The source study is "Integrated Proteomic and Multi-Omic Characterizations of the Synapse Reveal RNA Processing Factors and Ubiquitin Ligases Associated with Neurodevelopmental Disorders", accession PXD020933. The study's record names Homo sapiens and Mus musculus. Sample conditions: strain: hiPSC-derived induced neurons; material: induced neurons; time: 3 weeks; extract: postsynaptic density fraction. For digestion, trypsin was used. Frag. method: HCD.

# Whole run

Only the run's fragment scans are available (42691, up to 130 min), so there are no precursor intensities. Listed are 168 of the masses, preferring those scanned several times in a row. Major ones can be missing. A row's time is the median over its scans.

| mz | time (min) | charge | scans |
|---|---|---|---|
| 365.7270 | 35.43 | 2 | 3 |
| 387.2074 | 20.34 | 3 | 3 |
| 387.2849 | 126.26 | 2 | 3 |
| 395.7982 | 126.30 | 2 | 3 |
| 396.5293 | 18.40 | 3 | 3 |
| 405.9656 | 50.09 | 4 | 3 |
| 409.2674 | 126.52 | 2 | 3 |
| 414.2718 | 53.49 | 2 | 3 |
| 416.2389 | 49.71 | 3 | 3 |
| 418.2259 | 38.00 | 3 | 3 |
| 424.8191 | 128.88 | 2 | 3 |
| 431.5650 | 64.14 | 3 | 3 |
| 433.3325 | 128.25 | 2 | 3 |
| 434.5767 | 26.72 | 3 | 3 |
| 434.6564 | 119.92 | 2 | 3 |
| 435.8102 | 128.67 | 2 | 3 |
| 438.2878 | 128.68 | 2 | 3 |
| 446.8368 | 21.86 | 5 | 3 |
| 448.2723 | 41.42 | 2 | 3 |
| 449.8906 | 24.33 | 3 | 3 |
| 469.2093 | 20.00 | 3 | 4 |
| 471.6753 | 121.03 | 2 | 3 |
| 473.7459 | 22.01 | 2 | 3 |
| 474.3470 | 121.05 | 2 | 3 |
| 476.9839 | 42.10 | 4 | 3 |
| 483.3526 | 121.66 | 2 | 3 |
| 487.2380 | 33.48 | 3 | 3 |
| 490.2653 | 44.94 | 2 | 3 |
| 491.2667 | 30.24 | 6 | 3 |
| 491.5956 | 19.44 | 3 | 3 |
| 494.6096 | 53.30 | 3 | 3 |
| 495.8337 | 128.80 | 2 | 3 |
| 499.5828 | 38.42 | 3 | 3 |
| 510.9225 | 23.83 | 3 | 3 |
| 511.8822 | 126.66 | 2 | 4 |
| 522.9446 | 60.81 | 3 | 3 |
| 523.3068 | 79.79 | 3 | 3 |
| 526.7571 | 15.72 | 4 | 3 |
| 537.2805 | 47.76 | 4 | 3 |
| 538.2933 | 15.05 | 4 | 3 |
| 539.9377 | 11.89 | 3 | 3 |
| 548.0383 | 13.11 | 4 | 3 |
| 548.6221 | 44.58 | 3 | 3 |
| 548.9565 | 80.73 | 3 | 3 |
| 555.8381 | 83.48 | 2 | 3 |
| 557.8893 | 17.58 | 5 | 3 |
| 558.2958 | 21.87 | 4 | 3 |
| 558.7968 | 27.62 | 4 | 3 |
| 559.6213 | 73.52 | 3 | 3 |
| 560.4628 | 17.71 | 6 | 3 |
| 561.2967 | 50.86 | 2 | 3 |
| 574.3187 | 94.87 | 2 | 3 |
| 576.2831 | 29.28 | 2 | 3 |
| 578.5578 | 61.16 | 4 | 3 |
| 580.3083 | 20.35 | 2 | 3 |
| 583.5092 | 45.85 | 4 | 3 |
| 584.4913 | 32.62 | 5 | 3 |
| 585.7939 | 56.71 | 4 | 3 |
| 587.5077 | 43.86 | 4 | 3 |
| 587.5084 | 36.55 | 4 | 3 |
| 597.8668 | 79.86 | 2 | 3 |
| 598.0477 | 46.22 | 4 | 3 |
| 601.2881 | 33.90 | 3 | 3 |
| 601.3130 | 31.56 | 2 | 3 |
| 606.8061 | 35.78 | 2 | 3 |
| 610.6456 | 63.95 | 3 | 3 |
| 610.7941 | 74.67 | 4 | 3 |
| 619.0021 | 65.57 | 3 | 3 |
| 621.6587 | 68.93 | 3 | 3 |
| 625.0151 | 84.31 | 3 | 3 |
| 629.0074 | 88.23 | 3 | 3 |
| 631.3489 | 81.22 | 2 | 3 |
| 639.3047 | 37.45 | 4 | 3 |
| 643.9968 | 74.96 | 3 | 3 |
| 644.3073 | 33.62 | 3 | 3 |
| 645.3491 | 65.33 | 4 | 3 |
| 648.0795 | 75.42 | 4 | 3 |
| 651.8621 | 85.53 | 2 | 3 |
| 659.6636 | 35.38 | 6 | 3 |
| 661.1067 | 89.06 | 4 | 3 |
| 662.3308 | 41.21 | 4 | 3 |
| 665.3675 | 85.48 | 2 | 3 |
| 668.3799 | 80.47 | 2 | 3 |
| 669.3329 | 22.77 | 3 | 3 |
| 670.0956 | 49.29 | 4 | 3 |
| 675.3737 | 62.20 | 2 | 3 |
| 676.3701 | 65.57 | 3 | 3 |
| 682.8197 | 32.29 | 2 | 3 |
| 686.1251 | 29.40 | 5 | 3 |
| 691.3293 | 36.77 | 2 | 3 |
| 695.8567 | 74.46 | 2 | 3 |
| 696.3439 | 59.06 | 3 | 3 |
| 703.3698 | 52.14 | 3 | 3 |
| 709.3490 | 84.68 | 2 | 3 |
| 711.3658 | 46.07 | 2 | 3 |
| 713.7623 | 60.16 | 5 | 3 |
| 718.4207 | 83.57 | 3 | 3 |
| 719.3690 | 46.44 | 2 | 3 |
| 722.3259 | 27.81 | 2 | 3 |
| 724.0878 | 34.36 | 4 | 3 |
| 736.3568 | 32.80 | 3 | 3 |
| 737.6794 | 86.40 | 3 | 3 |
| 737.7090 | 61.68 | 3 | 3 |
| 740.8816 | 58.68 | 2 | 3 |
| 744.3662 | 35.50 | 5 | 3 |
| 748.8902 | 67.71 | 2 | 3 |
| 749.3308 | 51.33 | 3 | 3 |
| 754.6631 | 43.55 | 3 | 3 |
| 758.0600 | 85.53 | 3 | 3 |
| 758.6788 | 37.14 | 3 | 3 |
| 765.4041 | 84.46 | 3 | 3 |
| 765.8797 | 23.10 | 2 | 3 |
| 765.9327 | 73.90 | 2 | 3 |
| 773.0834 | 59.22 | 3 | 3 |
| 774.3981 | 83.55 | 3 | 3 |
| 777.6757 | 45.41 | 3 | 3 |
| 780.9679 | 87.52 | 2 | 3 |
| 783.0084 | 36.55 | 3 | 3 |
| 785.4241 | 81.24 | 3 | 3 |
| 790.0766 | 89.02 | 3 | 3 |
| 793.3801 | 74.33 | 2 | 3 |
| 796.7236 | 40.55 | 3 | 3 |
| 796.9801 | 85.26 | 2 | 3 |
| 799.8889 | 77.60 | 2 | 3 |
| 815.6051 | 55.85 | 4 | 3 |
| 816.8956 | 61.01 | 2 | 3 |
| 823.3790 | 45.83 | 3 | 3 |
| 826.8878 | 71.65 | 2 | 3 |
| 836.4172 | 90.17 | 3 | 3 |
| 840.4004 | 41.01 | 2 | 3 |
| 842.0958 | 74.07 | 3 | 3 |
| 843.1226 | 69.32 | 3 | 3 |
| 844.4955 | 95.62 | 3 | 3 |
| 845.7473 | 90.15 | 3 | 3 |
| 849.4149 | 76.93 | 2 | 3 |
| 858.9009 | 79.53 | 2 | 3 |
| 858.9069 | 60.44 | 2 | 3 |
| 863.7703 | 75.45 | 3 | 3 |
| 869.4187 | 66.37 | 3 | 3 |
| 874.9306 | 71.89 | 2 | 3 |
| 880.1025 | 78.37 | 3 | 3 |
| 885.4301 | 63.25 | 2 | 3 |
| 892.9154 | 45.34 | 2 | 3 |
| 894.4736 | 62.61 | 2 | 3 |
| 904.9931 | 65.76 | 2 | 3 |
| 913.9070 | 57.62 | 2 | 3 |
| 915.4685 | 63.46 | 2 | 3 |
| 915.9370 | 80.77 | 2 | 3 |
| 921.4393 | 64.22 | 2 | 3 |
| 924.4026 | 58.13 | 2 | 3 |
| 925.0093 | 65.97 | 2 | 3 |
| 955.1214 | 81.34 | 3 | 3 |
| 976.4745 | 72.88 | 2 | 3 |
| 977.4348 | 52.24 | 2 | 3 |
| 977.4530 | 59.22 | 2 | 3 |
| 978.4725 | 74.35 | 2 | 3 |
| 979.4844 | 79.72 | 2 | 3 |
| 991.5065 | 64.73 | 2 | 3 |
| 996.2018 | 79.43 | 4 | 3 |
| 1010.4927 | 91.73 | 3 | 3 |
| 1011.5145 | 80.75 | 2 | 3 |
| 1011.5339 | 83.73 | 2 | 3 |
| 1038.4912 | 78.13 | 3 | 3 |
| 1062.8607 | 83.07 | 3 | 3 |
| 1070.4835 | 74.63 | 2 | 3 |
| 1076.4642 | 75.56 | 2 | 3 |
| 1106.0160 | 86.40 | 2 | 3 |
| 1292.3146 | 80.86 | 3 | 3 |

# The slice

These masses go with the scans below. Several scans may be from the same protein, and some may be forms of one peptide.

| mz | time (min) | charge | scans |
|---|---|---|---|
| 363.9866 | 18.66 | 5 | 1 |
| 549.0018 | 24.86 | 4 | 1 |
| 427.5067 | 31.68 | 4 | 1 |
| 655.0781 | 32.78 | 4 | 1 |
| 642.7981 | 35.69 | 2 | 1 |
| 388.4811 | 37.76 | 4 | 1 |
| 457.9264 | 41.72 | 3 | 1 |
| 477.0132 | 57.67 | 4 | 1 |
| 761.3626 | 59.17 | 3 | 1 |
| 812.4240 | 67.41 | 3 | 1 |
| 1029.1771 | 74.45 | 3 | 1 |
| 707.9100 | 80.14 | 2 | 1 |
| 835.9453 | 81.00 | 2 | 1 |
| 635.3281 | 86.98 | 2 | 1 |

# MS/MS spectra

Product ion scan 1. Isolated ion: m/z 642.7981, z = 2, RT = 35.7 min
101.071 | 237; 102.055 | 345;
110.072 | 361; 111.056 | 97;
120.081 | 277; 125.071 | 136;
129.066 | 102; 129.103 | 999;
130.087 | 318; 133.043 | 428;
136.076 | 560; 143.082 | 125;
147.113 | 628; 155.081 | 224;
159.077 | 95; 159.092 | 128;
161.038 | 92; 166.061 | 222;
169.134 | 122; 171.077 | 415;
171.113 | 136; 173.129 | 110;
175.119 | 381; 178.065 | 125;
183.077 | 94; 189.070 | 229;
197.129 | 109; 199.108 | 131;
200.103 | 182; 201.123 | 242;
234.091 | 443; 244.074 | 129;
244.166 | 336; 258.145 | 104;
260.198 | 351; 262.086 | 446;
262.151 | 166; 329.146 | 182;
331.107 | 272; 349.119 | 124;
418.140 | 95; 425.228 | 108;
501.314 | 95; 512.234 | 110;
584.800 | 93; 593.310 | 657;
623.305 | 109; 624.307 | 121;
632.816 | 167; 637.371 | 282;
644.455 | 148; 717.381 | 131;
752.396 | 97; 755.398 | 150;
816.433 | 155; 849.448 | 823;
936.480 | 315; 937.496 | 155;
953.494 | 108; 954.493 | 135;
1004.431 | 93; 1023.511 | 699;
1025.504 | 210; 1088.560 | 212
Putative IDs:
  C(+57.02)TSSPDYLVSR (confidence 99%)
Peak labels:
101.071 | 237 [unassigned]; 102.055 | 345 [unassigned];
110.072 | 361 [unassigned]; 111.056 | 97 [unassigned];
120.081 | 277 [unassigned]; 125.071 | 136 [unassigned];
129.066 | 102 [unassigned]; 129.103 | 999 [unassigned];
130.087 | 318 [unassigned]; 133.043 | 428 [a1];
136.076 | 560 [imm Y]; 143.082 | 125 [unassigned];
147.113 | 628 [unassigned]; 155.081 | 224 [unassigned];
159.077 | 95 [unassigned]; 159.092 | 128 [unassigned];
161.038 | 92 [unassigned]; 166.061 | 222 [unassigned];
169.134 | 122 [unassigned]; 171.077 | 415 [unassigned];
171.113 | 136 [unassigned]; 173.129 | 110 [unassigned];
175.119 | 381 [y1]; 178.065 | 125 [unassigned];
183.077 | 94 [unassigned]; 189.070 | 229 [unassigned];
197.129 | 109 [unassigned]; 199.108 | 131 [unassigned];
200.103 | 182 [unassigned]; 201.123 | 242 [unassigned];
234.091 | 443 [a2]; 244.074 | 129 [b2-H2O];
244.166 | 336 [unassigned]; 258.145 | 104 [unassigned];
260.198 | 351 [unassigned]; 262.086 | 446 [b2];
262.151 | 166 [y2]; 329.146 | 182 [unassigned];
331.107 | 272 [b3-H2O]; 349.119 | 124 [b3];
418.140 | 95 [b4-H2O]; 425.228 | 108 [y7++];
501.314 | 95 [unassigned]; 512.234 | 110 [unassigned];
584.800 | 93 [unassigned]; 593.310 | 657 [unassigned];
623.305 | 109 [unassigned]; 624.307 | 121 [unassigned];
632.816 | 167 [unassigned]; 637.371 | 282 [y5];
644.455 | 148 [unassigned]; 717.381 | 131 [unassigned];
752.396 | 97 [y6]; 755.398 | 150 [unassigned];
816.433 | 155 [unassigned]; 849.448 | 823 [y7];
936.480 | 315 [y8]; 937.496 | 155 [unassigned];
953.494 | 108 [unassigned]; 954.493 | 135 [unassigned];
1004.431 | 93 [unassigned]; 1023.511 | 699 [y9];
1025.504 | 210 [unassigned]; 1088.560 | 212 [unassigned]

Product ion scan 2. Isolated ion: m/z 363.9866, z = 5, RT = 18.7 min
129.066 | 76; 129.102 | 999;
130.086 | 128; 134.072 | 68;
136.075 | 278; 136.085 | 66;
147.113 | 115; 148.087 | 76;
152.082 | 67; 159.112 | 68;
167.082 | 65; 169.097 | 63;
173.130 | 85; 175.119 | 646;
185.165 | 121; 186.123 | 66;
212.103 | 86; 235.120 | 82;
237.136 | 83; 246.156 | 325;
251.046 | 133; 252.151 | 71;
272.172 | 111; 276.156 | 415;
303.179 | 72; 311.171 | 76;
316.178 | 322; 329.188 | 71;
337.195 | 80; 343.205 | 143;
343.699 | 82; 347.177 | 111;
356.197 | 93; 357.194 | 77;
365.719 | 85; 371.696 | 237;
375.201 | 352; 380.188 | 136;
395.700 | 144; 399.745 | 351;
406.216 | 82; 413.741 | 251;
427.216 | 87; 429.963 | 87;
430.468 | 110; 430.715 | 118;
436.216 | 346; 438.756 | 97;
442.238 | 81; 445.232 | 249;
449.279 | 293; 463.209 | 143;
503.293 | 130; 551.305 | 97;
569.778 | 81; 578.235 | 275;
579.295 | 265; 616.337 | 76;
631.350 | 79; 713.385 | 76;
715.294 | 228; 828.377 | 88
Putative IDs:
  VLRDGHPNVLHDC(+57.02)QR (confidence 99%)
Peak labels:
129.066 | 76 [unassigned]; 129.102 | 999 [unassigned];
130.086 | 128 [unassigned]; 134.072 | 68 [unassigned];
136.075 | 278 [unassigned]; 136.085 | 66 [unassigned];
147.113 | 115 [unassigned]; 148.087 | 76 [unassigned];
152.082 | 67 [unassigned]; 159.112 | 68 [unassigned];
167.082 | 65 [unassigned]; 169.097 | 63 [unassigned];
173.130 | 85 [unassigned]; 175.119 | 646 [y1];
185.165 | 121 [a2]; 186.123 | 66 [unassigned];
212.103 | 86 [unassigned]; 235.120 | 82 [unassigned];
237.136 | 83 [unassigned]; 246.156 | 325 [unassigned];
251.046 | 133 [unassigned]; 252.151 | 71 [unassigned];
272.172 | 111 [unassigned]; 276.156 | 415 [unassigned];
303.179 | 72 [y2]; 311.171 | 76 [internal-PNV];
316.178 | 322 [unassigned]; 329.188 | 71 [unassigned];
337.195 | 80 [unassigned]; 343.205 | 143 [unassigned];
343.699 | 82 [unassigned]; 347.177 | 111 [unassigned];
356.197 | 93 [unassigned]; 357.194 | 77 [unassigned];
365.719 | 85 [unassigned]; 371.696 | 237 [unassigned];
375.201 | 352 [unassigned]; 380.188 | 136 [y9+++];
395.700 | 144 [unassigned]; 399.745 | 351 [unassigned];
406.216 | 82 [unassigned]; 413.741 | 251 [unassigned];
427.216 | 87 [unassigned]; 429.963 | 87 [unassigned];
430.468 | 110 [unassigned]; 430.715 | 118 [unassigned];
436.216 | 346 [unassigned]; 438.756 | 97 [unassigned];
442.238 | 81 [internal-LRDG]; 445.232 | 249 [b8++];
449.279 | 293 [unassigned]; 463.209 | 143 [y3];
503.293 | 130 [unassigned]; 551.305 | 97 [b10++];
569.778 | 81 [y9++]; 578.235 | 275 [y4];
579.295 | 265 [unassigned]; 616.337 | 76 [unassigned];
631.350 | 79 [unassigned]; 713.385 | 76 [unassigned];
715.294 | 228 [y5]; 828.377 | 88 [y6]

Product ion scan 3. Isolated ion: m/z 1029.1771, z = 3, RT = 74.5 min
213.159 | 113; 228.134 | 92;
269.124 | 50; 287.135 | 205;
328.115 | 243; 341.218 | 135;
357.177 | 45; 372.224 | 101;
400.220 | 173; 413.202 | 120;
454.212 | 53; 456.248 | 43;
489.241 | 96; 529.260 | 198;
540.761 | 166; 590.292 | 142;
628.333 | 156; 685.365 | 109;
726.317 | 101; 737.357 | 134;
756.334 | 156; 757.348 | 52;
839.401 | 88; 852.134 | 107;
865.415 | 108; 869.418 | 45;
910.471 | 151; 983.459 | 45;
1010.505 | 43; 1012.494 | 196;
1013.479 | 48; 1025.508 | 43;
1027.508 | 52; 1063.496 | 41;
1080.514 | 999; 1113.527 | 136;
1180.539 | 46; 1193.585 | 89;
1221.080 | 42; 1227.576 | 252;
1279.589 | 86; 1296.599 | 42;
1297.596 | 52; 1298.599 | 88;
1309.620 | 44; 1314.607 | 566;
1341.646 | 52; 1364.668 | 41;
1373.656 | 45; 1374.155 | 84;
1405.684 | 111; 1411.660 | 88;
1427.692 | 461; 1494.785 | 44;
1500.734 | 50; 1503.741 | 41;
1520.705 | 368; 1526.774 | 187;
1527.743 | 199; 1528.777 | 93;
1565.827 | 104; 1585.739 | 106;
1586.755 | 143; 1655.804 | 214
Putative IDs:
  IVQATTLLTM(+15.99)DKYAPDDIPNINSTC(+57.02)FK (confidence 90%)
Peak labels:
213.159 | 113 [b2]; 228.134 | 92 [unassigned];
269.124 | 50 [unassigned]; 287.135 | 205 [unassigned];
328.115 | 243 [internal-PDD]; 341.218 | 135 [b3];
357.177 | 45 [unassigned]; 372.224 | 101 [unassigned];
400.220 | 173 [unassigned]; 413.202 | 120 [unassigned];
454.212 | 53 [y3]; 456.248 | 43 [unassigned];
489.241 | 96 [unassigned]; 529.260 | 198 [unassigned];
540.761 | 166 [y9++]; 590.292 | 142 [unassigned];
628.333 | 156 [unassigned]; 685.365 | 109 [unassigned];
726.317 | 101 [unassigned]; 737.357 | 134 [unassigned];
756.334 | 156 [y6]; 757.348 | 52 [unassigned];
839.401 | 88 [unassigned]; 852.134 | 107 [unassigned];
865.415 | 108 [unassigned]; 869.418 | 45 [y7];
910.471 | 151 [unassigned]; 983.459 | 45 [y8];
1010.505 | 43 [unassigned]; 1012.494 | 196 [unassigned];
1013.479 | 48 [unassigned]; 1025.508 | 43 [unassigned];
1027.508 | 52 [unassigned]; 1063.496 | 41 [y9-NH3];
1080.514 | 999 [y9]; 1113.527 | 136 [unassigned];
1180.539 | 46 [unassigned]; 1193.585 | 89 [unassigned];
1221.080 | 42 [unassigned]; 1227.576 | 252 [y21-H2O++];
1279.589 | 86 [unassigned]; 1296.599 | 42 [unassigned];
1297.596 | 52 [unassigned]; 1298.599 | 88 [unassigned];
1309.620 | 44 [unassigned]; 1314.607 | 566 [unassigned];
1341.646 | 52 [unassigned]; 1364.668 | 41 [unassigned];
1373.656 | 45 [unassigned]; 1374.155 | 84 [unassigned];
1405.684 | 111 [unassigned]; 1411.660 | 88 [unassigned];
1427.692 | 461 [unassigned]; 1494.785 | 44 [b13];
1500.734 | 50 [unassigned]; 1503.741 | 41 [unassigned];
1520.705 | 368 [y13]; 1526.774 | 187 [unassigned];
1527.743 | 199 [unassigned]; 1528.777 | 93 [unassigned];
1565.827 | 104 [b14]; 1585.739 | 106 [unassigned];
1586.755 | 143 [unassigned]; 1655.804 | 214 [unassigned]
Probable co-eluting peptide: ATNIEVLSNTFQFTNEAR [z=2] - b3 = 287.135, b4 = 400.220, y4 = 489.241, b5 = 529.260, y5 = 590.292, b6 = 628.333, y6 = 737.357, y7 = 865.415, y9 = 1113.527, y11 = 1314.607, y12 = 1427.692, y14 = 1655.804

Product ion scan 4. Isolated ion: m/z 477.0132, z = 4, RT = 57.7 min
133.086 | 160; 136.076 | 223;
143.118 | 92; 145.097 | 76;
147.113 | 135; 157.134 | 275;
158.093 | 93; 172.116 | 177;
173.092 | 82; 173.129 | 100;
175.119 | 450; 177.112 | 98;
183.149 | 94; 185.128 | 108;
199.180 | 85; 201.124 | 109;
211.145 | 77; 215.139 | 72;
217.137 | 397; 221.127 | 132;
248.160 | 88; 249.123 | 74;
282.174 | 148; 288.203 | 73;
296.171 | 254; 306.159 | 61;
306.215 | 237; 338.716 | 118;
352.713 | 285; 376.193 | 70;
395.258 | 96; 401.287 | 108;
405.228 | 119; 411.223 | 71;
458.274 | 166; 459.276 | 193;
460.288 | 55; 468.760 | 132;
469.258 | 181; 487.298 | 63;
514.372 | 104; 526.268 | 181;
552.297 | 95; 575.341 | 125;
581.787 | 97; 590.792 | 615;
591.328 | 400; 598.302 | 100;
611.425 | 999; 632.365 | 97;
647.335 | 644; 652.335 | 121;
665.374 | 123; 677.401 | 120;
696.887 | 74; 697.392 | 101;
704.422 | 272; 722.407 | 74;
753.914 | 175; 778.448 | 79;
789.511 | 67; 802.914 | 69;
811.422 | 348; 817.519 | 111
Putative IDs:
  ALVDNEQLRHELAQLR (confidence 99%)
Peak labels:
133.086 | 160 [unassigned]; 136.076 | 223 [unassigned];
143.118 | 92 [unassigned]; 145.097 | 76 [unassigned];
147.113 | 135 [unassigned]; 157.134 | 275 [a2];
158.093 | 93 [y1-NH3]; 172.116 | 177 [unassigned];
173.092 | 82 [unassigned]; 173.129 | 100 [unassigned];
175.119 | 450 [y1]; 177.112 | 98 [unassigned];
183.149 | 94 [unassigned]; 185.128 | 108 [b2];
199.180 | 85 [unassigned]; 201.124 | 109 [unassigned];
211.145 | 77 [unassigned]; 215.139 | 72 [unassigned];
217.137 | 397 [unassigned]; 221.127 | 132 [unassigned];
248.160 | 88 [unassigned]; 249.123 | 74 [unassigned];
282.174 | 148 [unassigned]; 288.203 | 73 [y2];
296.171 | 254 [unassigned]; 306.159 | 61 [unassigned];
306.215 | 237 [unassigned]; 338.716 | 118 [unassigned];
352.713 | 285 [unassigned]; 376.193 | 70 [unassigned];
395.258 | 96 [unassigned]; 401.287 | 108 [unassigned];
405.228 | 119 [unassigned]; 411.223 | 71 [unassigned];
458.274 | 166 [unassigned]; 459.276 | 193 [unassigned];
460.288 | 55 [unassigned]; 468.760 | 132 [unassigned];
469.258 | 181 [unassigned]; 487.298 | 63 [y4];
514.372 | 104 [unassigned]; 526.268 | 181 [unassigned];
552.297 | 95 [unassigned]; 575.341 | 125 [unassigned];
581.787 | 97 [unassigned]; 590.792 | 615 [unassigned];
591.328 | 400 [unassigned]; 598.302 | 100 [unassigned];
611.425 | 999 [unassigned]; 632.365 | 97 [y10++];
647.335 | 644 [unassigned]; 652.335 | 121 [unassigned];
665.374 | 123 [unassigned]; 677.401 | 120 [unassigned];
696.887 | 74 [y11++]; 697.392 | 101 [y11++ isotope];
704.422 | 272 [unassigned]; 722.407 | 74 [unassigned];
753.914 | 175 [y12++]; 778.448 | 79 [unassigned];
789.511 | 67 [unassigned]; 802.914 | 69 [y13-NH3++];
811.422 | 348 [y13++]; 817.519 | 111 [unassigned]

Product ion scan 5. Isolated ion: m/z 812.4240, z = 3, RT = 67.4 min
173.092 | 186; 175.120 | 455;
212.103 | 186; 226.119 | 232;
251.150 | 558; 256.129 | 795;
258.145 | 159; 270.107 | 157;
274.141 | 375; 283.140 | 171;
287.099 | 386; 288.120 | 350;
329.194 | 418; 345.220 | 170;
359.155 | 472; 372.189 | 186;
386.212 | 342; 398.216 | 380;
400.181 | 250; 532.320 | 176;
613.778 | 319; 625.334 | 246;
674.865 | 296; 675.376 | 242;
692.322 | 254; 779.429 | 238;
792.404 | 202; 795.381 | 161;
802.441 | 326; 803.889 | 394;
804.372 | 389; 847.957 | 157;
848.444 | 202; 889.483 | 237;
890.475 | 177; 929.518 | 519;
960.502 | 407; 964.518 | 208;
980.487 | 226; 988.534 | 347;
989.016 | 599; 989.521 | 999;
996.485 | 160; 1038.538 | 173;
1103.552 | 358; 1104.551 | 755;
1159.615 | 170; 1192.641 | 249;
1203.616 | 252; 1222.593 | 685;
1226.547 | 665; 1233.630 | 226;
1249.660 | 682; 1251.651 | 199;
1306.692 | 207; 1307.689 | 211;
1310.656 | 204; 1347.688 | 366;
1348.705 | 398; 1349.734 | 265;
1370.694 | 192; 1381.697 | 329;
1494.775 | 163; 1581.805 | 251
Putative IDs:
  ATDAVGPQLSLANC(+57.02)YEVLSAAKR selected as M+1 (confidence 90%)
Peak labels:
173.092 | 186 [b2]; 175.120 | 455 [y1];
212.103 | 186 [unassigned]; 226.119 | 232 [unassigned];
251.150 | 558 [unassigned]; 256.129 | 795 [unassigned];
258.145 | 159 [unassigned]; 270.107 | 157 [b3-H2O];
274.141 | 375 [unassigned]; 283.140 | 171 [internal-GPQ];
287.099 | 386 [unassigned]; 288.120 | 350 [b3];
329.194 | 418 [unassigned]; 345.220 | 170 [unassigned];
359.155 | 472 [b4]; 372.189 | 186 [unassigned];
386.212 | 342 [unassigned]; 398.216 | 380 [unassigned];
400.181 | 250 [unassigned]; 532.320 | 176 [y5];
613.778 | 319 [unassigned]; 625.334 | 246 [unassigned];
674.865 | 296 [unassigned]; 675.376 | 242 [unassigned];
692.322 | 254 [unassigned]; 779.429 | 238 [unassigned];
792.404 | 202 [unassigned]; 795.381 | 161 [unassigned];
802.441 | 326 [unassigned]; 803.889 | 394 [unassigned];
804.372 | 389 [unassigned]; 847.957 | 157 [y15++];
848.444 | 202 [unassigned]; 889.483 | 237 [unassigned];
890.475 | 177 [unassigned]; 929.518 | 519 [unassigned];
960.502 | 407 [y17++]; 964.518 | 208 [unassigned];
980.487 | 226 [y18-NH3++]; 988.534 | 347 [unassigned];
989.016 | 599 [y18++]; 989.521 | 999 [y18++ isotope];
996.485 | 160 [unassigned]; 1038.538 | 173 [y19++];
1103.552 | 358 [unassigned]; 1104.551 | 755 [unassigned];
1159.615 | 170 [unassigned]; 1192.641 | 249 [unassigned];
1203.616 | 252 [unassigned]; 1222.593 | 685 [unassigned];
1226.547 | 665 [unassigned]; 1233.630 | 226 [unassigned];
1249.660 | 682 [unassigned]; 1251.651 | 199 [unassigned];
1306.692 | 207 [unassigned]; 1307.689 | 211 [unassigned];
1310.656 | 204 [y11]; 1347.688 | 366 [unassigned];
1348.705 | 398 [unassigned]; 1349.734 | 265 [unassigned];
1370.694 | 192 [unassigned]; 1381.697 | 329 [y12];
1494.775 | 163 [y13]; 1581.805 | 251 [y14]

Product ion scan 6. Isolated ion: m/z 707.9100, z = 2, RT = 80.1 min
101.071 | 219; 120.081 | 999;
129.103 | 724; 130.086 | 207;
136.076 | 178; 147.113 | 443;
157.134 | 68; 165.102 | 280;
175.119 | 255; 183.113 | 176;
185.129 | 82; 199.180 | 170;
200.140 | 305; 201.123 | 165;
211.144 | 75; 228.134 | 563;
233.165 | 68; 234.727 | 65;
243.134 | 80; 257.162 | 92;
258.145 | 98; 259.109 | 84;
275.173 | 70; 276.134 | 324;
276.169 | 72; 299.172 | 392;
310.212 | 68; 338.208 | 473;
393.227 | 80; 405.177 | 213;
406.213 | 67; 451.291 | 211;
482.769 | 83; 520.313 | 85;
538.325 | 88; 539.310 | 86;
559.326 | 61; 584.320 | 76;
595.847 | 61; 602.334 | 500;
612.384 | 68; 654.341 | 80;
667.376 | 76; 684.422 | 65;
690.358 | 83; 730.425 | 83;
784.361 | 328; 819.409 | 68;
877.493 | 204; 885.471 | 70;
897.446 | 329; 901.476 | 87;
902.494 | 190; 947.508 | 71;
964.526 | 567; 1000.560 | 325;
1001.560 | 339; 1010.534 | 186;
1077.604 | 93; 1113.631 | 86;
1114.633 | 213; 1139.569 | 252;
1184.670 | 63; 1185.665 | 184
Putative IDs:
  (-17.03)-QLLLSFKPVMQK (confidence 99%)
Peak labels:
101.071 | 219 [imm Q]; 120.081 | 999 [imm F];
129.103 | 724 [y1-H2O]; 130.086 | 207 [y1-NH3];
136.076 | 178 [unassigned]; 147.113 | 443 [y1];
157.134 | 68 [unassigned]; 165.102 | 280 [unassigned];
175.119 | 255 [unassigned]; 183.113 | 176 [unassigned];
185.129 | 82 [unassigned]; 199.180 | 170 [unassigned];
200.140 | 305 [unassigned]; 201.123 | 165 [unassigned];
211.144 | 75 [unassigned]; 228.134 | 563 [unassigned];
233.165 | 68 [unassigned]; 234.727 | 65 [unassigned];
243.134 | 80 [unassigned]; 257.162 | 92 [y2-H2O];
258.145 | 98 [y2-NH3]; 259.109 | 84 [unassigned];
275.173 | 70 [y2]; 276.134 | 324 [unassigned];
276.169 | 72 [unassigned]; 299.172 | 392 [unassigned];
310.212 | 68 [a3]; 338.208 | 473 [b3];
393.227 | 80 [unassigned]; 405.177 | 213 [unassigned];
406.213 | 67 [y3]; 451.291 | 211 [b4];
482.769 | 83 [y8++]; 520.313 | 85 [b5-H2O];
538.325 | 88 [b5]; 539.310 | 86 [y9++];
559.326 | 61 [unassigned]; 584.320 | 76 [unassigned];
595.847 | 61 [y10++]; 602.334 | 500 [y5];
612.384 | 68 [unassigned]; 654.341 | 80 [unassigned];
667.376 | 76 [b6-H2O]; 684.422 | 65 [unassigned];
690.358 | 83 [unassigned]; 730.425 | 83 [y6];
784.361 | 328 [unassigned]; 819.409 | 68 [unassigned];
877.493 | 204 [y7]; 885.471 | 70 [unassigned];
897.446 | 329 [unassigned]; 901.476 | 87 [unassigned];
902.494 | 190 [unassigned]; 947.508 | 71 [y8-NH3];
964.526 | 567 [y8]; 1000.560 | 325 [unassigned];
1001.560 | 339 [unassigned]; 1010.534 | 186 [unassigned];
1077.604 | 93 [y9]; 1113.631 | 86 [unassigned];
1114.633 | 213 [unassigned]; 1139.569 | 252 [unassigned];
1184.670 | 63 [unassigned]; 1185.665 | 184 [unassigned]
Probable co-eluting peptide: FQELIFEDFAR [z=2] - y1 = 175.119, b2 = 276.134, y3 = 393.227, b3 = 405.177, y6 = 784.361, y7 = 897.446, y8 = 1010.534, y9 = 1139.569

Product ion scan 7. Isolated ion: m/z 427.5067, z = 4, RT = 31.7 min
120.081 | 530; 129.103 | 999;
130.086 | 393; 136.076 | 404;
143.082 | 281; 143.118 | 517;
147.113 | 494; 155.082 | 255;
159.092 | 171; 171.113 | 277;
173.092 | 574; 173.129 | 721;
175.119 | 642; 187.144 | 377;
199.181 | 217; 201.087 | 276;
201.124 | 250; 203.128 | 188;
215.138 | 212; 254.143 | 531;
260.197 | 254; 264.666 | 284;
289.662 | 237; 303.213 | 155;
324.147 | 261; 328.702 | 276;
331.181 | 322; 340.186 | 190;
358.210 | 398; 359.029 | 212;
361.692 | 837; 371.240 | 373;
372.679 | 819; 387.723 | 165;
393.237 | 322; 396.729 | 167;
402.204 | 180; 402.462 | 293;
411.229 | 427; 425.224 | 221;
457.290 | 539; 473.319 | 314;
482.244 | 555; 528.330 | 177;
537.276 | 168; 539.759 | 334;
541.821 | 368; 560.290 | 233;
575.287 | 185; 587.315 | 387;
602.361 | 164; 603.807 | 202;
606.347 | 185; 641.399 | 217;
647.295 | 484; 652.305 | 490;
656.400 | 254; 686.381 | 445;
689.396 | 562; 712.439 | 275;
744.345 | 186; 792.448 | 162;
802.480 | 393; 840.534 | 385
Putative IDs:
  RVHNATLILSEGLKR (confidence 99%)
Peak labels:
120.081 | 530 [b2-NH3++]; 129.103 | 999 [unassigned];
130.086 | 393 [unassigned]; 136.076 | 404 [unassigned];
143.082 | 281 [unassigned]; 143.118 | 517 [unassigned];
147.113 | 494 [unassigned]; 155.082 | 255 [unassigned];
159.092 | 171 [unassigned]; 171.113 | 277 [unassigned];
173.092 | 574 [unassigned]; 173.129 | 721 [unassigned];
175.119 | 642 [y1]; 187.144 | 377 [unassigned];
199.181 | 217 [unassigned]; 201.087 | 276 [unassigned];
201.124 | 250 [unassigned]; 203.128 | 188 [unassigned];
215.138 | 212 [unassigned]; 254.143 | 531 [b4++];
260.197 | 254 [unassigned]; 264.666 | 284 [unassigned];
289.662 | 237 [b5++]; 303.213 | 155 [y2];
324.147 | 261 [unassigned]; 328.702 | 276 [unassigned];
331.181 | 322 [b6-H2O++]; 340.186 | 190 [b6++];
358.210 | 398 [unassigned]; 359.029 | 212 [unassigned];
361.692 | 837 [unassigned]; 371.240 | 373 [unassigned];
372.679 | 819 [unassigned]; 387.723 | 165 [b7-H2O++];
393.237 | 322 [b3]; 396.729 | 167 [b7++];
402.204 | 180 [unassigned]; 402.462 | 293 [unassigned];
411.229 | 427 [unassigned]; 425.224 | 221 [unassigned];
457.290 | 539 [unassigned]; 473.319 | 314 [y4];
482.244 | 555 [unassigned]; 528.330 | 177 [unassigned];
537.276 | 168 [unassigned]; 539.759 | 334 [unassigned];
541.821 | 368 [unassigned]; 560.290 | 233 [unassigned];
575.287 | 185 [unassigned]; 587.315 | 387 [unassigned];
602.361 | 164 [y5]; 603.807 | 202 [unassigned];
606.347 | 185 [unassigned]; 641.399 | 217 [unassigned];
647.295 | 484 [unassigned]; 652.305 | 490 [unassigned];
656.400 | 254 [unassigned]; 686.381 | 445 [unassigned];
689.396 | 562 [y6]; 712.439 | 275 [unassigned];
744.345 | 186 [unassigned]; 792.448 | 162 [b7];
802.480 | 393 [y7]; 840.534 | 385 [unassigned]

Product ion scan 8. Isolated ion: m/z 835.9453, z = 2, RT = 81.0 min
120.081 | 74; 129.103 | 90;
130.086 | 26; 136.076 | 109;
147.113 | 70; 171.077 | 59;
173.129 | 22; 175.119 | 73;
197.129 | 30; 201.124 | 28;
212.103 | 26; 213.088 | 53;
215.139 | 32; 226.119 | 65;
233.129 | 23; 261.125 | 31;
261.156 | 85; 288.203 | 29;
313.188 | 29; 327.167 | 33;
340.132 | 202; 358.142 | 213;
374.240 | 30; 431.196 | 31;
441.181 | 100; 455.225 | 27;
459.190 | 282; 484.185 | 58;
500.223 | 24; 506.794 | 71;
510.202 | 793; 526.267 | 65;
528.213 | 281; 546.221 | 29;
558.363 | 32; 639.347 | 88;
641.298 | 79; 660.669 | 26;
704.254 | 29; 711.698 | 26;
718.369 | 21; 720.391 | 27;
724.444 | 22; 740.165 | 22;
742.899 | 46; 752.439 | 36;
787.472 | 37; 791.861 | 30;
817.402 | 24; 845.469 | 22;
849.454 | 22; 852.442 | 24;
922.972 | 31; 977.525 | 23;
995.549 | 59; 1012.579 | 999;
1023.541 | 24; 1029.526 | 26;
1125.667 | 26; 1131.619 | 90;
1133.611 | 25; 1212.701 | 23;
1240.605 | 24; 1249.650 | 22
Putative IDs:
  C(+39.99)TLTSIPQTQALLNK (confidence 70%)
  anything else (confidence 30%)
Peak labels:
120.081 | 74 [unassigned]; 129.103 | 90 [y1-H2O];
130.086 | 26 [y1-NH3]; 136.076 | 109 [unassigned];
147.113 | 70 [y1]; 171.077 | 59 [unassigned];
173.129 | 22 [internal-SI-CO]; 175.119 | 73 [unassigned];
197.129 | 30 [internal-TL-H2O]; 201.124 | 28 [internal-SI];
212.103 | 26 [unassigned]; 213.088 | 53 [unassigned];
215.139 | 32 [internal-TL]; 226.119 | 65 [internal-PQ];
233.129 | 23 [unassigned]; 261.125 | 31 [unassigned];
261.156 | 85 [y2]; 288.203 | 29 [unassigned];
313.188 | 29 [internal-QAL]; 327.167 | 33 [internal-PQT];
340.132 | 202 [b3-H2O]; 358.142 | 213 [b3];
374.240 | 30 [y3]; 431.196 | 31 [a4];
441.181 | 100 [b4-H2O]; 455.225 | 27 [internal-PQTQ];
459.190 | 282 [b4]; 484.185 | 58 [unassigned];
500.223 | 24 [unassigned]; 506.794 | 71 [y9++];
510.202 | 793 [unassigned]; 526.267 | 65 [unassigned];
528.213 | 281 [b5-H2O]; 546.221 | 29 [b5];
558.363 | 32 [y5]; 639.347 | 88 [internal-PQTQAL];
641.298 | 79 [b6-H2O]; 660.669 | 26 [unassigned];
704.254 | 29 [unassigned]; 711.698 | 26 [unassigned];
718.369 | 21 [unassigned]; 720.391 | 27 [unassigned];
724.444 | 22 [unassigned]; 740.165 | 22 [unassigned];
742.899 | 46 [unassigned]; 752.439 | 36 [unassigned];
787.472 | 37 [y7]; 791.861 | 30 [unassigned];
817.402 | 24 [unassigned]; 845.469 | 22 [unassigned];
849.454 | 22 [unassigned]; 852.442 | 24 [unassigned];
922.972 | 31 [unassigned]; 977.525 | 23 [unassigned];
995.549 | 59 [y9-NH3]; 1012.579 | 999 [y9];
1023.541 | 24 [unassigned]; 1029.526 | 26 [unassigned];
1125.667 | 26 [y10]; 1131.619 | 90 [unassigned];
1133.611 | 25 [unassigned]; 1212.701 | 23 [y11];
1240.605 | 24 [unassigned]; 1249.650 | 22 [unassigned]

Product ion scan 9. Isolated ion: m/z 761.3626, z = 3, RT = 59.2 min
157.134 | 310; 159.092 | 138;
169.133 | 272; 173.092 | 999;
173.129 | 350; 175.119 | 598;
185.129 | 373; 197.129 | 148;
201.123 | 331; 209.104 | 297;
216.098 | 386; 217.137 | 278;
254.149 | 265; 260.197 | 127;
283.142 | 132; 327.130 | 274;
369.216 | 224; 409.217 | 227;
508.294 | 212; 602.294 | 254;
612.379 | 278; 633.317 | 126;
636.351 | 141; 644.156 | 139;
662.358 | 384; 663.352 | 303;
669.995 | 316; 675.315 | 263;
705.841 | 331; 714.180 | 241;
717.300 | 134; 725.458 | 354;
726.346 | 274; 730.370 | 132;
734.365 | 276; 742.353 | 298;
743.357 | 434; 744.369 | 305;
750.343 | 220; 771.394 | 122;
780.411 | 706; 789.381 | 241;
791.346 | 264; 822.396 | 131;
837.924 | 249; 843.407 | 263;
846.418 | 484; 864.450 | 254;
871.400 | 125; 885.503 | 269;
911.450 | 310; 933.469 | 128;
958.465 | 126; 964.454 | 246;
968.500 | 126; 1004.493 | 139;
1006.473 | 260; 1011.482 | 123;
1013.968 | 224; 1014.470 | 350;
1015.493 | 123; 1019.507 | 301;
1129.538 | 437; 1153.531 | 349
Putative IDs:
  AHTVVQLDC(+57.02)EPWGPGHEPVGP (confidence 99%)
Peak labels:
157.134 | 310 [unassigned]; 159.092 | 138 [imm W];
169.133 | 272 [unassigned]; 173.092 | 999 [y2];
173.129 | 350 [unassigned]; 175.119 | 598 [unassigned];
185.129 | 373 [unassigned]; 197.129 | 148 [unassigned];
201.123 | 331 [unassigned]; 209.104 | 297 [b2];
216.098 | 386 [unassigned]; 217.137 | 278 [unassigned];
254.149 | 265 [y3-H2O]; 260.197 | 127 [unassigned];
283.142 | 132 [unassigned]; 327.130 | 274 [unassigned];
369.216 | 224 [y4]; 409.217 | 227 [b4];
508.294 | 212 [b5]; 602.294 | 254 [unassigned];
612.379 | 278 [unassigned]; 633.317 | 126 [unassigned];
636.351 | 141 [b6]; 644.156 | 139 [unassigned];
662.358 | 384 [unassigned]; 663.352 | 303 [unassigned];
669.995 | 316 [unassigned]; 675.315 | 263 [unassigned];
705.841 | 331 [unassigned]; 714.180 | 241 [unassigned];
717.300 | 134 [unassigned]; 725.458 | 354 [unassigned];
726.346 | 274 [unassigned]; 730.370 | 132 [unassigned];
734.365 | 276 [unassigned]; 742.353 | 298 [unassigned];
743.357 | 434 [unassigned]; 744.369 | 305 [unassigned];
750.343 | 220 [unassigned]; 771.394 | 122 [y8-H2O];
780.411 | 706 [unassigned]; 789.381 | 241 [y8];
791.346 | 264 [unassigned]; 822.396 | 131 [unassigned];
837.924 | 249 [unassigned]; 843.407 | 263 [unassigned];
846.418 | 484 [y9]; 864.450 | 254 [b8];
871.400 | 125 [unassigned]; 885.503 | 269 [unassigned];
911.450 | 310 [unassigned]; 933.469 | 128 [unassigned];
958.465 | 126 [unassigned]; 964.454 | 246 [unassigned];
968.500 | 126 [unassigned]; 1004.493 | 139 [unassigned];
1006.473 | 260 [b9-H2O]; 1011.482 | 123 [unassigned];
1013.968 | 224 [unassigned]; 1014.470 | 350 [y10-H2O];
1015.493 | 123 [unassigned]; 1019.507 | 301 [unassigned];
1129.538 | 437 [y11]; 1153.531 | 349 [b10]

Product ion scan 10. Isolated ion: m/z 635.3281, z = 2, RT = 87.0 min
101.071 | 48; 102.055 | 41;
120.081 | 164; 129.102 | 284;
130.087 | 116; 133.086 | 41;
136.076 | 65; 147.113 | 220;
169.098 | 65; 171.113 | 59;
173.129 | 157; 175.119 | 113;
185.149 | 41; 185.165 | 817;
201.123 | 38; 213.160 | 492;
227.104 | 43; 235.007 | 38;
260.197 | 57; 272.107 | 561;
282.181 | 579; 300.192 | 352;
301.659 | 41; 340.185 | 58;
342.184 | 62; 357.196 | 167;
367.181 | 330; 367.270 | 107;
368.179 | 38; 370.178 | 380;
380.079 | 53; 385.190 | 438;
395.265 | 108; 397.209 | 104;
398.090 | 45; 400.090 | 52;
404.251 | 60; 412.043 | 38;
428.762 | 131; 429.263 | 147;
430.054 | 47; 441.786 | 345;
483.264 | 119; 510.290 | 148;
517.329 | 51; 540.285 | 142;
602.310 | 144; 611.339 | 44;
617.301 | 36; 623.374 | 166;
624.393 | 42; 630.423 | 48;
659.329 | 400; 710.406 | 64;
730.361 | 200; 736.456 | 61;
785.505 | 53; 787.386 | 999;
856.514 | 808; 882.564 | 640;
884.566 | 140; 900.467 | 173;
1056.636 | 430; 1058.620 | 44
Putative IDs:
  C(+39.99)LIIGAGPC(+57.02)GLR (confidence 70%)
  anything else (confidence 30%)
Peak labels:
101.071 | 48 [unassigned]; 102.055 | 41 [unassigned];
120.081 | 164 [unassigned]; 129.102 | 284 [unassigned];
130.087 | 116 [unassigned]; 133.086 | 41 [unassigned];
136.076 | 65 [unassigned]; 147.113 | 220 [unassigned];
169.098 | 65 [unassigned]; 171.113 | 59 [unassigned];
173.129 | 157 [unassigned]; 175.119 | 113 [y1];
185.149 | 41 [unassigned]; 185.165 | 817 [unassigned];
201.123 | 38 [unassigned]; 213.160 | 492 [unassigned];
227.104 | 43 [unassigned]; 235.007 | 38 [unassigned];
260.197 | 57 [unassigned]; 272.107 | 561 [unassigned];
282.181 | 579 [unassigned]; 300.192 | 352 [unassigned];
301.659 | 41 [unassigned]; 340.185 | 58 [unassigned];
342.184 | 62 [a3]; 357.196 | 167 [unassigned];
367.181 | 330 [unassigned]; 367.270 | 107 [unassigned];
368.179 | 38 [unassigned]; 370.178 | 380 [b3];
380.079 | 53 [unassigned]; 385.190 | 438 [unassigned];
395.265 | 108 [unassigned]; 397.209 | 104 [unassigned];
398.090 | 45 [unassigned]; 400.090 | 52 [unassigned];
404.251 | 60 [unassigned]; 412.043 | 38 [unassigned];
428.762 | 131 [unassigned]; 429.263 | 147 [unassigned];
430.054 | 47 [unassigned]; 441.786 | 345 [unassigned];
483.264 | 119 [b4]; 510.290 | 148 [unassigned];
517.329 | 51 [unassigned]; 540.285 | 142 [b5];
602.310 | 144 [y5]; 611.339 | 44 [unassigned];
617.301 | 36 [unassigned]; 623.374 | 166 [unassigned];
624.393 | 42 [unassigned]; 630.423 | 48 [unassigned];
659.329 | 400 [y6]; 710.406 | 64 [unassigned];
730.361 | 200 [y7]; 736.456 | 61 [unassigned];
785.505 | 53 [unassigned]; 787.386 | 999 [y8];
856.514 | 808 [unassigned]; 882.564 | 640 [unassigned];
884.566 | 140 [unassigned]; 900.467 | 173 [y9];
1056.636 | 430 [unassigned]; 1058.620 | 44 [unassigned]

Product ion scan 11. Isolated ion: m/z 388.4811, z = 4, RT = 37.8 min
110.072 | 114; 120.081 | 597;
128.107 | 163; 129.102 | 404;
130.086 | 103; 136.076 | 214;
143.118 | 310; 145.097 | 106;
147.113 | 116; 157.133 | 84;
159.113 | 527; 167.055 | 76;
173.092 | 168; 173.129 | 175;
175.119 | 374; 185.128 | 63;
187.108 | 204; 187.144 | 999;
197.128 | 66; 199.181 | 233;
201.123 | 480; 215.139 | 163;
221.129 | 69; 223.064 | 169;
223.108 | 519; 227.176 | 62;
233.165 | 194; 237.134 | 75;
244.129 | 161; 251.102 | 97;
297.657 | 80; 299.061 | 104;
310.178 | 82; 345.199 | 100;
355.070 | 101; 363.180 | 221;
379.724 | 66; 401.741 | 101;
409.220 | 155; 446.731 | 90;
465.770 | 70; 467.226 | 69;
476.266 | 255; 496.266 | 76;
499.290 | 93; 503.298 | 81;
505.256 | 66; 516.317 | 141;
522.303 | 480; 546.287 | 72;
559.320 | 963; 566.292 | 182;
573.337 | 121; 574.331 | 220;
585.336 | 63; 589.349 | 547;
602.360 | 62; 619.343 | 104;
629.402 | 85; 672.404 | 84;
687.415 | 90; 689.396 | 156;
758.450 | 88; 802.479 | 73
Relative to scan 7, this peptide measures about 156.10 Da lighter. Recurring here: that scan's y1, y5, y6 and y7. Moved by the same mass: scan 7's b3 to 237.134 (b2 here).
Putative IDs:
  VHNATLILSEGLKR (confidence 90%)
Peak labels:
110.072 | 114 [imm H]; 120.081 | 597 [unassigned];
128.107 | 163 [unassigned]; 129.102 | 404 [unassigned];
130.086 | 103 [unassigned]; 136.076 | 214 [unassigned];
143.118 | 310 [unassigned]; 145.097 | 106 [unassigned];
147.113 | 116 [unassigned]; 157.133 | 84 [unassigned];
159.113 | 527 [unassigned]; 167.055 | 76 [unassigned];
173.092 | 168 [unassigned]; 173.129 | 175 [unassigned];
175.119 | 374 [y1]; 185.128 | 63 [unassigned];
187.108 | 204 [unassigned]; 187.144 | 999 [unassigned];
197.128 | 66 [unassigned]; 199.181 | 233 [unassigned];
201.123 | 480 [unassigned]; 215.139 | 163 [unassigned];
221.129 | 69 [unassigned]; 223.064 | 169 [unassigned];
223.108 | 519 [unassigned]; 227.176 | 62 [unassigned];
233.165 | 194 [unassigned]; 237.134 | 75 [b2];
244.129 | 161 [unassigned]; 251.102 | 97 [unassigned];
297.657 | 80 [unassigned]; 299.061 | 104 [unassigned];
310.178 | 82 [unassigned]; 345.199 | 100 [y6++];
355.070 | 101 [unassigned]; 363.180 | 221 [unassigned];
379.724 | 66 [unassigned]; 401.741 | 101 [y7++];
409.220 | 155 [unassigned]; 446.731 | 90 [unassigned];
465.770 | 70 [unassigned]; 467.226 | 69 [unassigned];
476.266 | 255 [unassigned]; 496.266 | 76 [unassigned];
499.290 | 93 [unassigned]; 503.298 | 81 [unassigned];
505.256 | 66 [b5-H2O]; 516.317 | 141 [unassigned];
522.303 | 480 [unassigned]; 546.287 | 72 [unassigned];
559.320 | 963 [unassigned]; 566.292 | 182 [unassigned];
573.337 | 121 [unassigned]; 574.331 | 220 [unassigned];
585.336 | 63 [y5-NH3]; 589.349 | 547 [unassigned];
602.360 | 62 [y5]; 619.343 | 104 [unassigned];
629.402 | 85 [unassigned]; 672.404 | 84 [unassigned];
687.415 | 90 [unassigned]; 689.396 | 156 [y6];
758.450 | 88 [unassigned]; 802.479 | 73 [y7]

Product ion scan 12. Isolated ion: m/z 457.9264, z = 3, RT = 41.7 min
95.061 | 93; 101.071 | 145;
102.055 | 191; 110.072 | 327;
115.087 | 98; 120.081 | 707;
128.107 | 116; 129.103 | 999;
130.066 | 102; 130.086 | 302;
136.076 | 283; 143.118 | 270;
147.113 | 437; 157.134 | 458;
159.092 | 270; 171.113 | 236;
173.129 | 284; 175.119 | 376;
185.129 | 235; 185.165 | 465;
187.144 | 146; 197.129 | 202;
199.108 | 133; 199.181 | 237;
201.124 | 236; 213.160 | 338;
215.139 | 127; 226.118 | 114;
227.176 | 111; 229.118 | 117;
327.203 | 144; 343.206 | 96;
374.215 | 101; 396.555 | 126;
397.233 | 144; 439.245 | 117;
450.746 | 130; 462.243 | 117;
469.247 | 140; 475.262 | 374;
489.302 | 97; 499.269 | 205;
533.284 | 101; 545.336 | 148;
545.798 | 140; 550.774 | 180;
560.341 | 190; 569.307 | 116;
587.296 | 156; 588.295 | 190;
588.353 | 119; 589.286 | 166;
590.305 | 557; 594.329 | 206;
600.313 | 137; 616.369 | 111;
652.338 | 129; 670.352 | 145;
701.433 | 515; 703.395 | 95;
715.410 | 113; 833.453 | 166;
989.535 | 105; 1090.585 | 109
Putative IDs:
  LAPTGVSWADKVK (confidence 99%)
Peak labels:
95.061 | 93 [unassigned]; 101.071 | 145 [unassigned];
102.055 | 191 [unassigned]; 110.072 | 327 [unassigned];
115.087 | 98 [unassigned]; 120.081 | 707 [unassigned];
128.107 | 116 [unassigned]; 129.103 | 999 [y1-H2O];
130.066 | 102 [unassigned]; 130.086 | 302 [y1-NH3];
136.076 | 283 [unassigned]; 143.118 | 270 [unassigned];
147.113 | 437 [y1]; 157.134 | 458 [a2];
159.092 | 270 [imm W]; 171.113 | 236 [unassigned];
173.129 | 284 [unassigned]; 175.119 | 376 [unassigned];
185.129 | 235 [b2]; 185.165 | 465 [unassigned];
187.144 | 146 [unassigned]; 197.129 | 202 [unassigned];
199.108 | 133 [unassigned]; 199.181 | 237 [unassigned];
201.124 | 236 [unassigned]; 213.160 | 338 [unassigned];
215.139 | 127 [unassigned]; 226.118 | 114 [unassigned];
227.176 | 111 [unassigned]; 229.118 | 117 [unassigned];
327.203 | 144 [unassigned]; 343.206 | 96 [unassigned];
374.215 | 101 [unassigned]; 396.555 | 126 [y11+++];
397.233 | 144 [unassigned]; 439.245 | 117 [unassigned];
450.746 | 130 [unassigned]; 462.243 | 117 [unassigned];
469.247 | 140 [unassigned]; 475.262 | 374 [unassigned];
489.302 | 97 [y4]; 499.269 | 205 [unassigned];
533.284 | 101 [unassigned]; 545.336 | 148 [unassigned];
545.798 | 140 [y10++]; 550.774 | 180 [unassigned];
560.341 | 190 [y5]; 569.307 | 116 [unassigned];
587.296 | 156 [unassigned]; 588.295 | 190 [unassigned];
588.353 | 119 [unassigned]; 589.286 | 166 [unassigned];
590.305 | 557 [unassigned]; 594.329 | 206 [y11++];
600.313 | 137 [unassigned]; 616.369 | 111 [unassigned];
652.338 | 129 [unassigned]; 670.352 | 145 [unassigned];
701.433 | 515 [unassigned]; 703.395 | 95 [unassigned];
715.410 | 113 [unassigned]; 833.453 | 166 [y7];
989.535 | 105 [y9]; 1090.585 | 109 [y10]

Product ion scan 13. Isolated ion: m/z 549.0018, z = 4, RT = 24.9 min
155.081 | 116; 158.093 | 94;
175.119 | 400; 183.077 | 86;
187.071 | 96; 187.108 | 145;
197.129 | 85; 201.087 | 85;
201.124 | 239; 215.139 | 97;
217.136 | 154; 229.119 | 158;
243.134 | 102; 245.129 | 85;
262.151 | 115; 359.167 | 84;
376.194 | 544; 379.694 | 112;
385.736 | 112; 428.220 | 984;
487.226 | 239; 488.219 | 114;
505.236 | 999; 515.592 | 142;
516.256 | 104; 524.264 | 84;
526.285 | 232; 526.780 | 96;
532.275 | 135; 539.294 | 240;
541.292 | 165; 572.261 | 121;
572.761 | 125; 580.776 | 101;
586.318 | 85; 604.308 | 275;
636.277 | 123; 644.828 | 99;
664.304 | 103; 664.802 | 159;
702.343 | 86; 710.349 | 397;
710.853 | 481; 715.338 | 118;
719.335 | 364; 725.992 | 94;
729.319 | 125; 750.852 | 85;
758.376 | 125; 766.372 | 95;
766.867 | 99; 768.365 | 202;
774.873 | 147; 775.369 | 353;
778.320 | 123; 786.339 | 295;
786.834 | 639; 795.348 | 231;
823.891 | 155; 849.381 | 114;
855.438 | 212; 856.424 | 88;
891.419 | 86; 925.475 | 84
Putative IDs:
  QASDKDDRPFQGEDVENSR (confidence 90%)
Peak labels:
155.081 | 116 [unassigned]; 158.093 | 94 [y1-NH3];
175.119 | 400 [y1]; 183.077 | 86 [b2-NH3];
187.071 | 96 [internal-GE]; 187.108 | 145 [unassigned];
197.129 | 85 [unassigned]; 201.087 | 85 [unassigned];
201.124 | 239 [internal-VE-CO]; 215.139 | 97 [unassigned];
217.136 | 154 [unassigned]; 229.119 | 158 [internal-VE];
243.134 | 102 [unassigned]; 245.129 | 85 [y2-NH3];
262.151 | 115 [y2]; 359.167 | 84 [y3-NH3];
376.194 | 544 [y3]; 379.694 | 112 [unassigned];
385.736 | 112 [unassigned]; 428.220 | 984 [unassigned];
487.226 | 239 [y4-H2O]; 488.219 | 114 [unassigned];
505.236 | 999 [y4]; 515.592 | 142 [unassigned];
516.256 | 104 [internal-DRPF]; 524.264 | 84 [unassigned];
526.285 | 232 [unassigned]; 526.780 | 96 [unassigned];
532.275 | 135 [unassigned]; 539.294 | 240 [unassigned];
541.292 | 165 [unassigned]; 572.261 | 121 [b10-NH3++];
572.761 | 125 [b10-NH3++ isotope]; 580.776 | 101 [b10++];
586.318 | 85 [unassigned]; 604.308 | 275 [y5];
636.277 | 123 [unassigned]; 644.828 | 99 [unassigned];
664.304 | 103 [b12-H2O++]; 664.802 | 159 [b12-NH3++];
702.343 | 86 [unassigned]; 710.349 | 397 [unassigned];
710.853 | 481 [unassigned]; 715.338 | 118 [unassigned];
719.335 | 364 [y6]; 725.992 | 94 [unassigned];
729.319 | 125 [b13-NH3++]; 750.852 | 85 [unassigned];
758.376 | 125 [unassigned]; 766.372 | 95 [unassigned];
766.867 | 99 [unassigned]; 768.365 | 202 [unassigned];
774.873 | 147 [unassigned]; 775.369 | 353 [unassigned];
778.320 | 123 [unassigned]; 786.339 | 295 [b14-H2O++];
786.834 | 639 [b14-NH3++]; 795.348 | 231 [b14++];
823.891 | 155 [unassigned]; 849.381 | 114 [unassigned];
855.438 | 212 [unassigned]; 856.424 | 88 [unassigned];
891.419 | 86 [unassigned]; 925.475 | 84 [unassigned]

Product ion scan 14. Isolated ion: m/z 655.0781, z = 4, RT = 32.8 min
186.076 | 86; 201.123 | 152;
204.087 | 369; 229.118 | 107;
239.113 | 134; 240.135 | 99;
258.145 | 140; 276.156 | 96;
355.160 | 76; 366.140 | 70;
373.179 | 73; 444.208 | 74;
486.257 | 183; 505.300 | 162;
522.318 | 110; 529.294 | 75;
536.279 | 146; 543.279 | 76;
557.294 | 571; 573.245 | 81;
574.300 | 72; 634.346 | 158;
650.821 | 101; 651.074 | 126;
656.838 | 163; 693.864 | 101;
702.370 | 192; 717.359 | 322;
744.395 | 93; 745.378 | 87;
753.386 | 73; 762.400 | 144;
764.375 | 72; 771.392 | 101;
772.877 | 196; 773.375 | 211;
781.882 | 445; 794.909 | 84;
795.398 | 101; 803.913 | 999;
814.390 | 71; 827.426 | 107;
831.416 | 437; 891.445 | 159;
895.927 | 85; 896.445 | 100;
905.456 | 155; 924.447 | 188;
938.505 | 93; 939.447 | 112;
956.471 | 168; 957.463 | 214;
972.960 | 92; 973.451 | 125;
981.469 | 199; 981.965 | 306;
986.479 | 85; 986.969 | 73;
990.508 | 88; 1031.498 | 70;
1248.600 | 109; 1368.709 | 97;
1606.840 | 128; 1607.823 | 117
Putative IDs:
  DAM(+15.99)ARQLSRMQQMELASGAPRPR selected as M+1 (confidence 25%)
  DAMARQLSRM(+15.99)QQMELASGAPRPR selected as M+1 (confidence 20%)
  DAMARQLSRMQQM(+15.99)ELASGAPRPR selected as M+1 (confidence 5%)
  anything else (confidence 50%)
The fragments leave the site open.
Peak labels under the best match:
186.076 | 86 [unassigned]; 201.123 | 152 [unassigned];
204.087 | 369 [unassigned]; 229.118 | 107 [unassigned];
239.113 | 134 [unassigned]; 240.135 | 99 [unassigned];
258.145 | 140 [unassigned]; 276.156 | 96 [unassigned];
355.160 | 76 [unassigned]; 366.140 | 70 [unassigned];
373.179 | 73 [unassigned]; 444.208 | 74 [unassigned];
486.257 | 183 [unassigned]; 505.300 | 162 [unassigned];
522.318 | 110 [unassigned]; 529.294 | 75 [unassigned];
536.279 | 146 [unassigned]; 543.279 | 76 [unassigned];
557.294 | 571 [unassigned]; 573.245 | 81 [unassigned];
574.300 | 72 [unassigned]; 634.346 | 158 [unassigned];
650.821 | 101 [unassigned]; 651.074 | 126 [unassigned];
656.838 | 163 [y12++]; 693.864 | 101 [unassigned];
702.370 | 192 [unassigned]; 717.359 | 322 [unassigned];
744.395 | 93 [unassigned]; 745.378 | 87 [unassigned];
753.386 | 73 [unassigned]; 762.400 | 144 [unassigned];
764.375 | 72 [unassigned]; 771.392 | 101 [unassigned];
772.877 | 196 [unassigned]; 773.375 | 211 [unassigned];
781.882 | 445 [unassigned]; 794.909 | 84 [unassigned];
795.398 | 101 [unassigned]; 803.913 | 999 [unassigned];
814.390 | 71 [unassigned]; 827.426 | 107 [unassigned];
831.416 | 437 [unassigned]; 891.445 | 159 [unassigned];
895.927 | 85 [unassigned]; 896.445 | 100 [unassigned];
905.456 | 155 [unassigned]; 924.447 | 188 [unassigned];
938.505 | 93 [unassigned]; 939.447 | 112 [unassigned];
956.471 | 168 [unassigned]; 957.463 | 214 [unassigned];
972.960 | 92 [unassigned]; 973.451 | 125 [b17-H2O++];
981.469 | 199 [unassigned]; 981.965 | 306 [unassigned];
986.479 | 85 [unassigned]; 986.969 | 73 [unassigned];
990.508 | 88 [unassigned]; 1031.498 | 70 [unassigned];
1248.600 | 109 [unassigned]; 1368.709 | 97 [unassigned];
1606.840 | 128 [unassigned]; 1607.823 | 117 [unassigned]

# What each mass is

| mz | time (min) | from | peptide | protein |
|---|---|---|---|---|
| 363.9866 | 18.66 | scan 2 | VLRDGHPNVLHDC(+57.02)QR | HIP1R |
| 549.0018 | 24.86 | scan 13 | QASDKDDRPFQGEDVENSR | AFDN |
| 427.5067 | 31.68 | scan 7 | RVHNATLILSEGLKR | GLDC |
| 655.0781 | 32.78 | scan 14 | DAM(+15.99)ARQLSRMQQMELASGAPRPR selected as M+1 (only a guess) | MICAL3, if the peptide is right |
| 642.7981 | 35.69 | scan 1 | C(+57.02)TSSPDYLVSR | HIP1R |
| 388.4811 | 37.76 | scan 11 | VHNATLILSEGLKR | GLDC |
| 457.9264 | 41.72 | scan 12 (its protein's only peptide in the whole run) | LAPTGVSWADKVK | SCAPER (rests on one peptide) |
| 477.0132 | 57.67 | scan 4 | ALVDNEQLRHELAQLR | HIP1R |
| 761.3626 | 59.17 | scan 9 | AHTVVQLDC(+57.02)EPWGPGHEPVGP | LRFN3 |
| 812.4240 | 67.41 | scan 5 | ATDAVGPQLSLANC(+57.02)YEVLSAAKR selected as M+1 | - |
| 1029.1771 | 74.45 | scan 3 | IVQATTLLTM(+15.99)DKYAPDDIPNINSTC(+57.02)FK | AFDN |
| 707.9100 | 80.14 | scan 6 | (-17.03)-QLLLSFKPVMQK | EIF4G2 |
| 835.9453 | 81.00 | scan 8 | C(+39.99)TLTSIPQTQALLNK (uncertain) | SEC24A, if the peptide is right |
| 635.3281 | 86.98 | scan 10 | C(+39.99)LIIGAGPC(+57.02)GLR (uncertain) | MICAL3, if the peptide is right |

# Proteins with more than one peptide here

- Scans 1, 2 and 4: 3 peptides of Huntingtin-interacting protein 1-related protein (HIP1R, O75146). These scans cover residues 93-107, 405-420 and 650-660 of its 1068 residues.
- Scans 3 and 13: 2 peptides of Afadin (AFDN, P55196). These scans cover residues 179-197 and 846-872 of its 1824 residues.
- Scans 7 and 11: 2 peptides of Glycine dehydrogenase (decarboxylating), mitochondrial (GLDC, P23378). These scans cover residues 410-424 of its 1020 residues.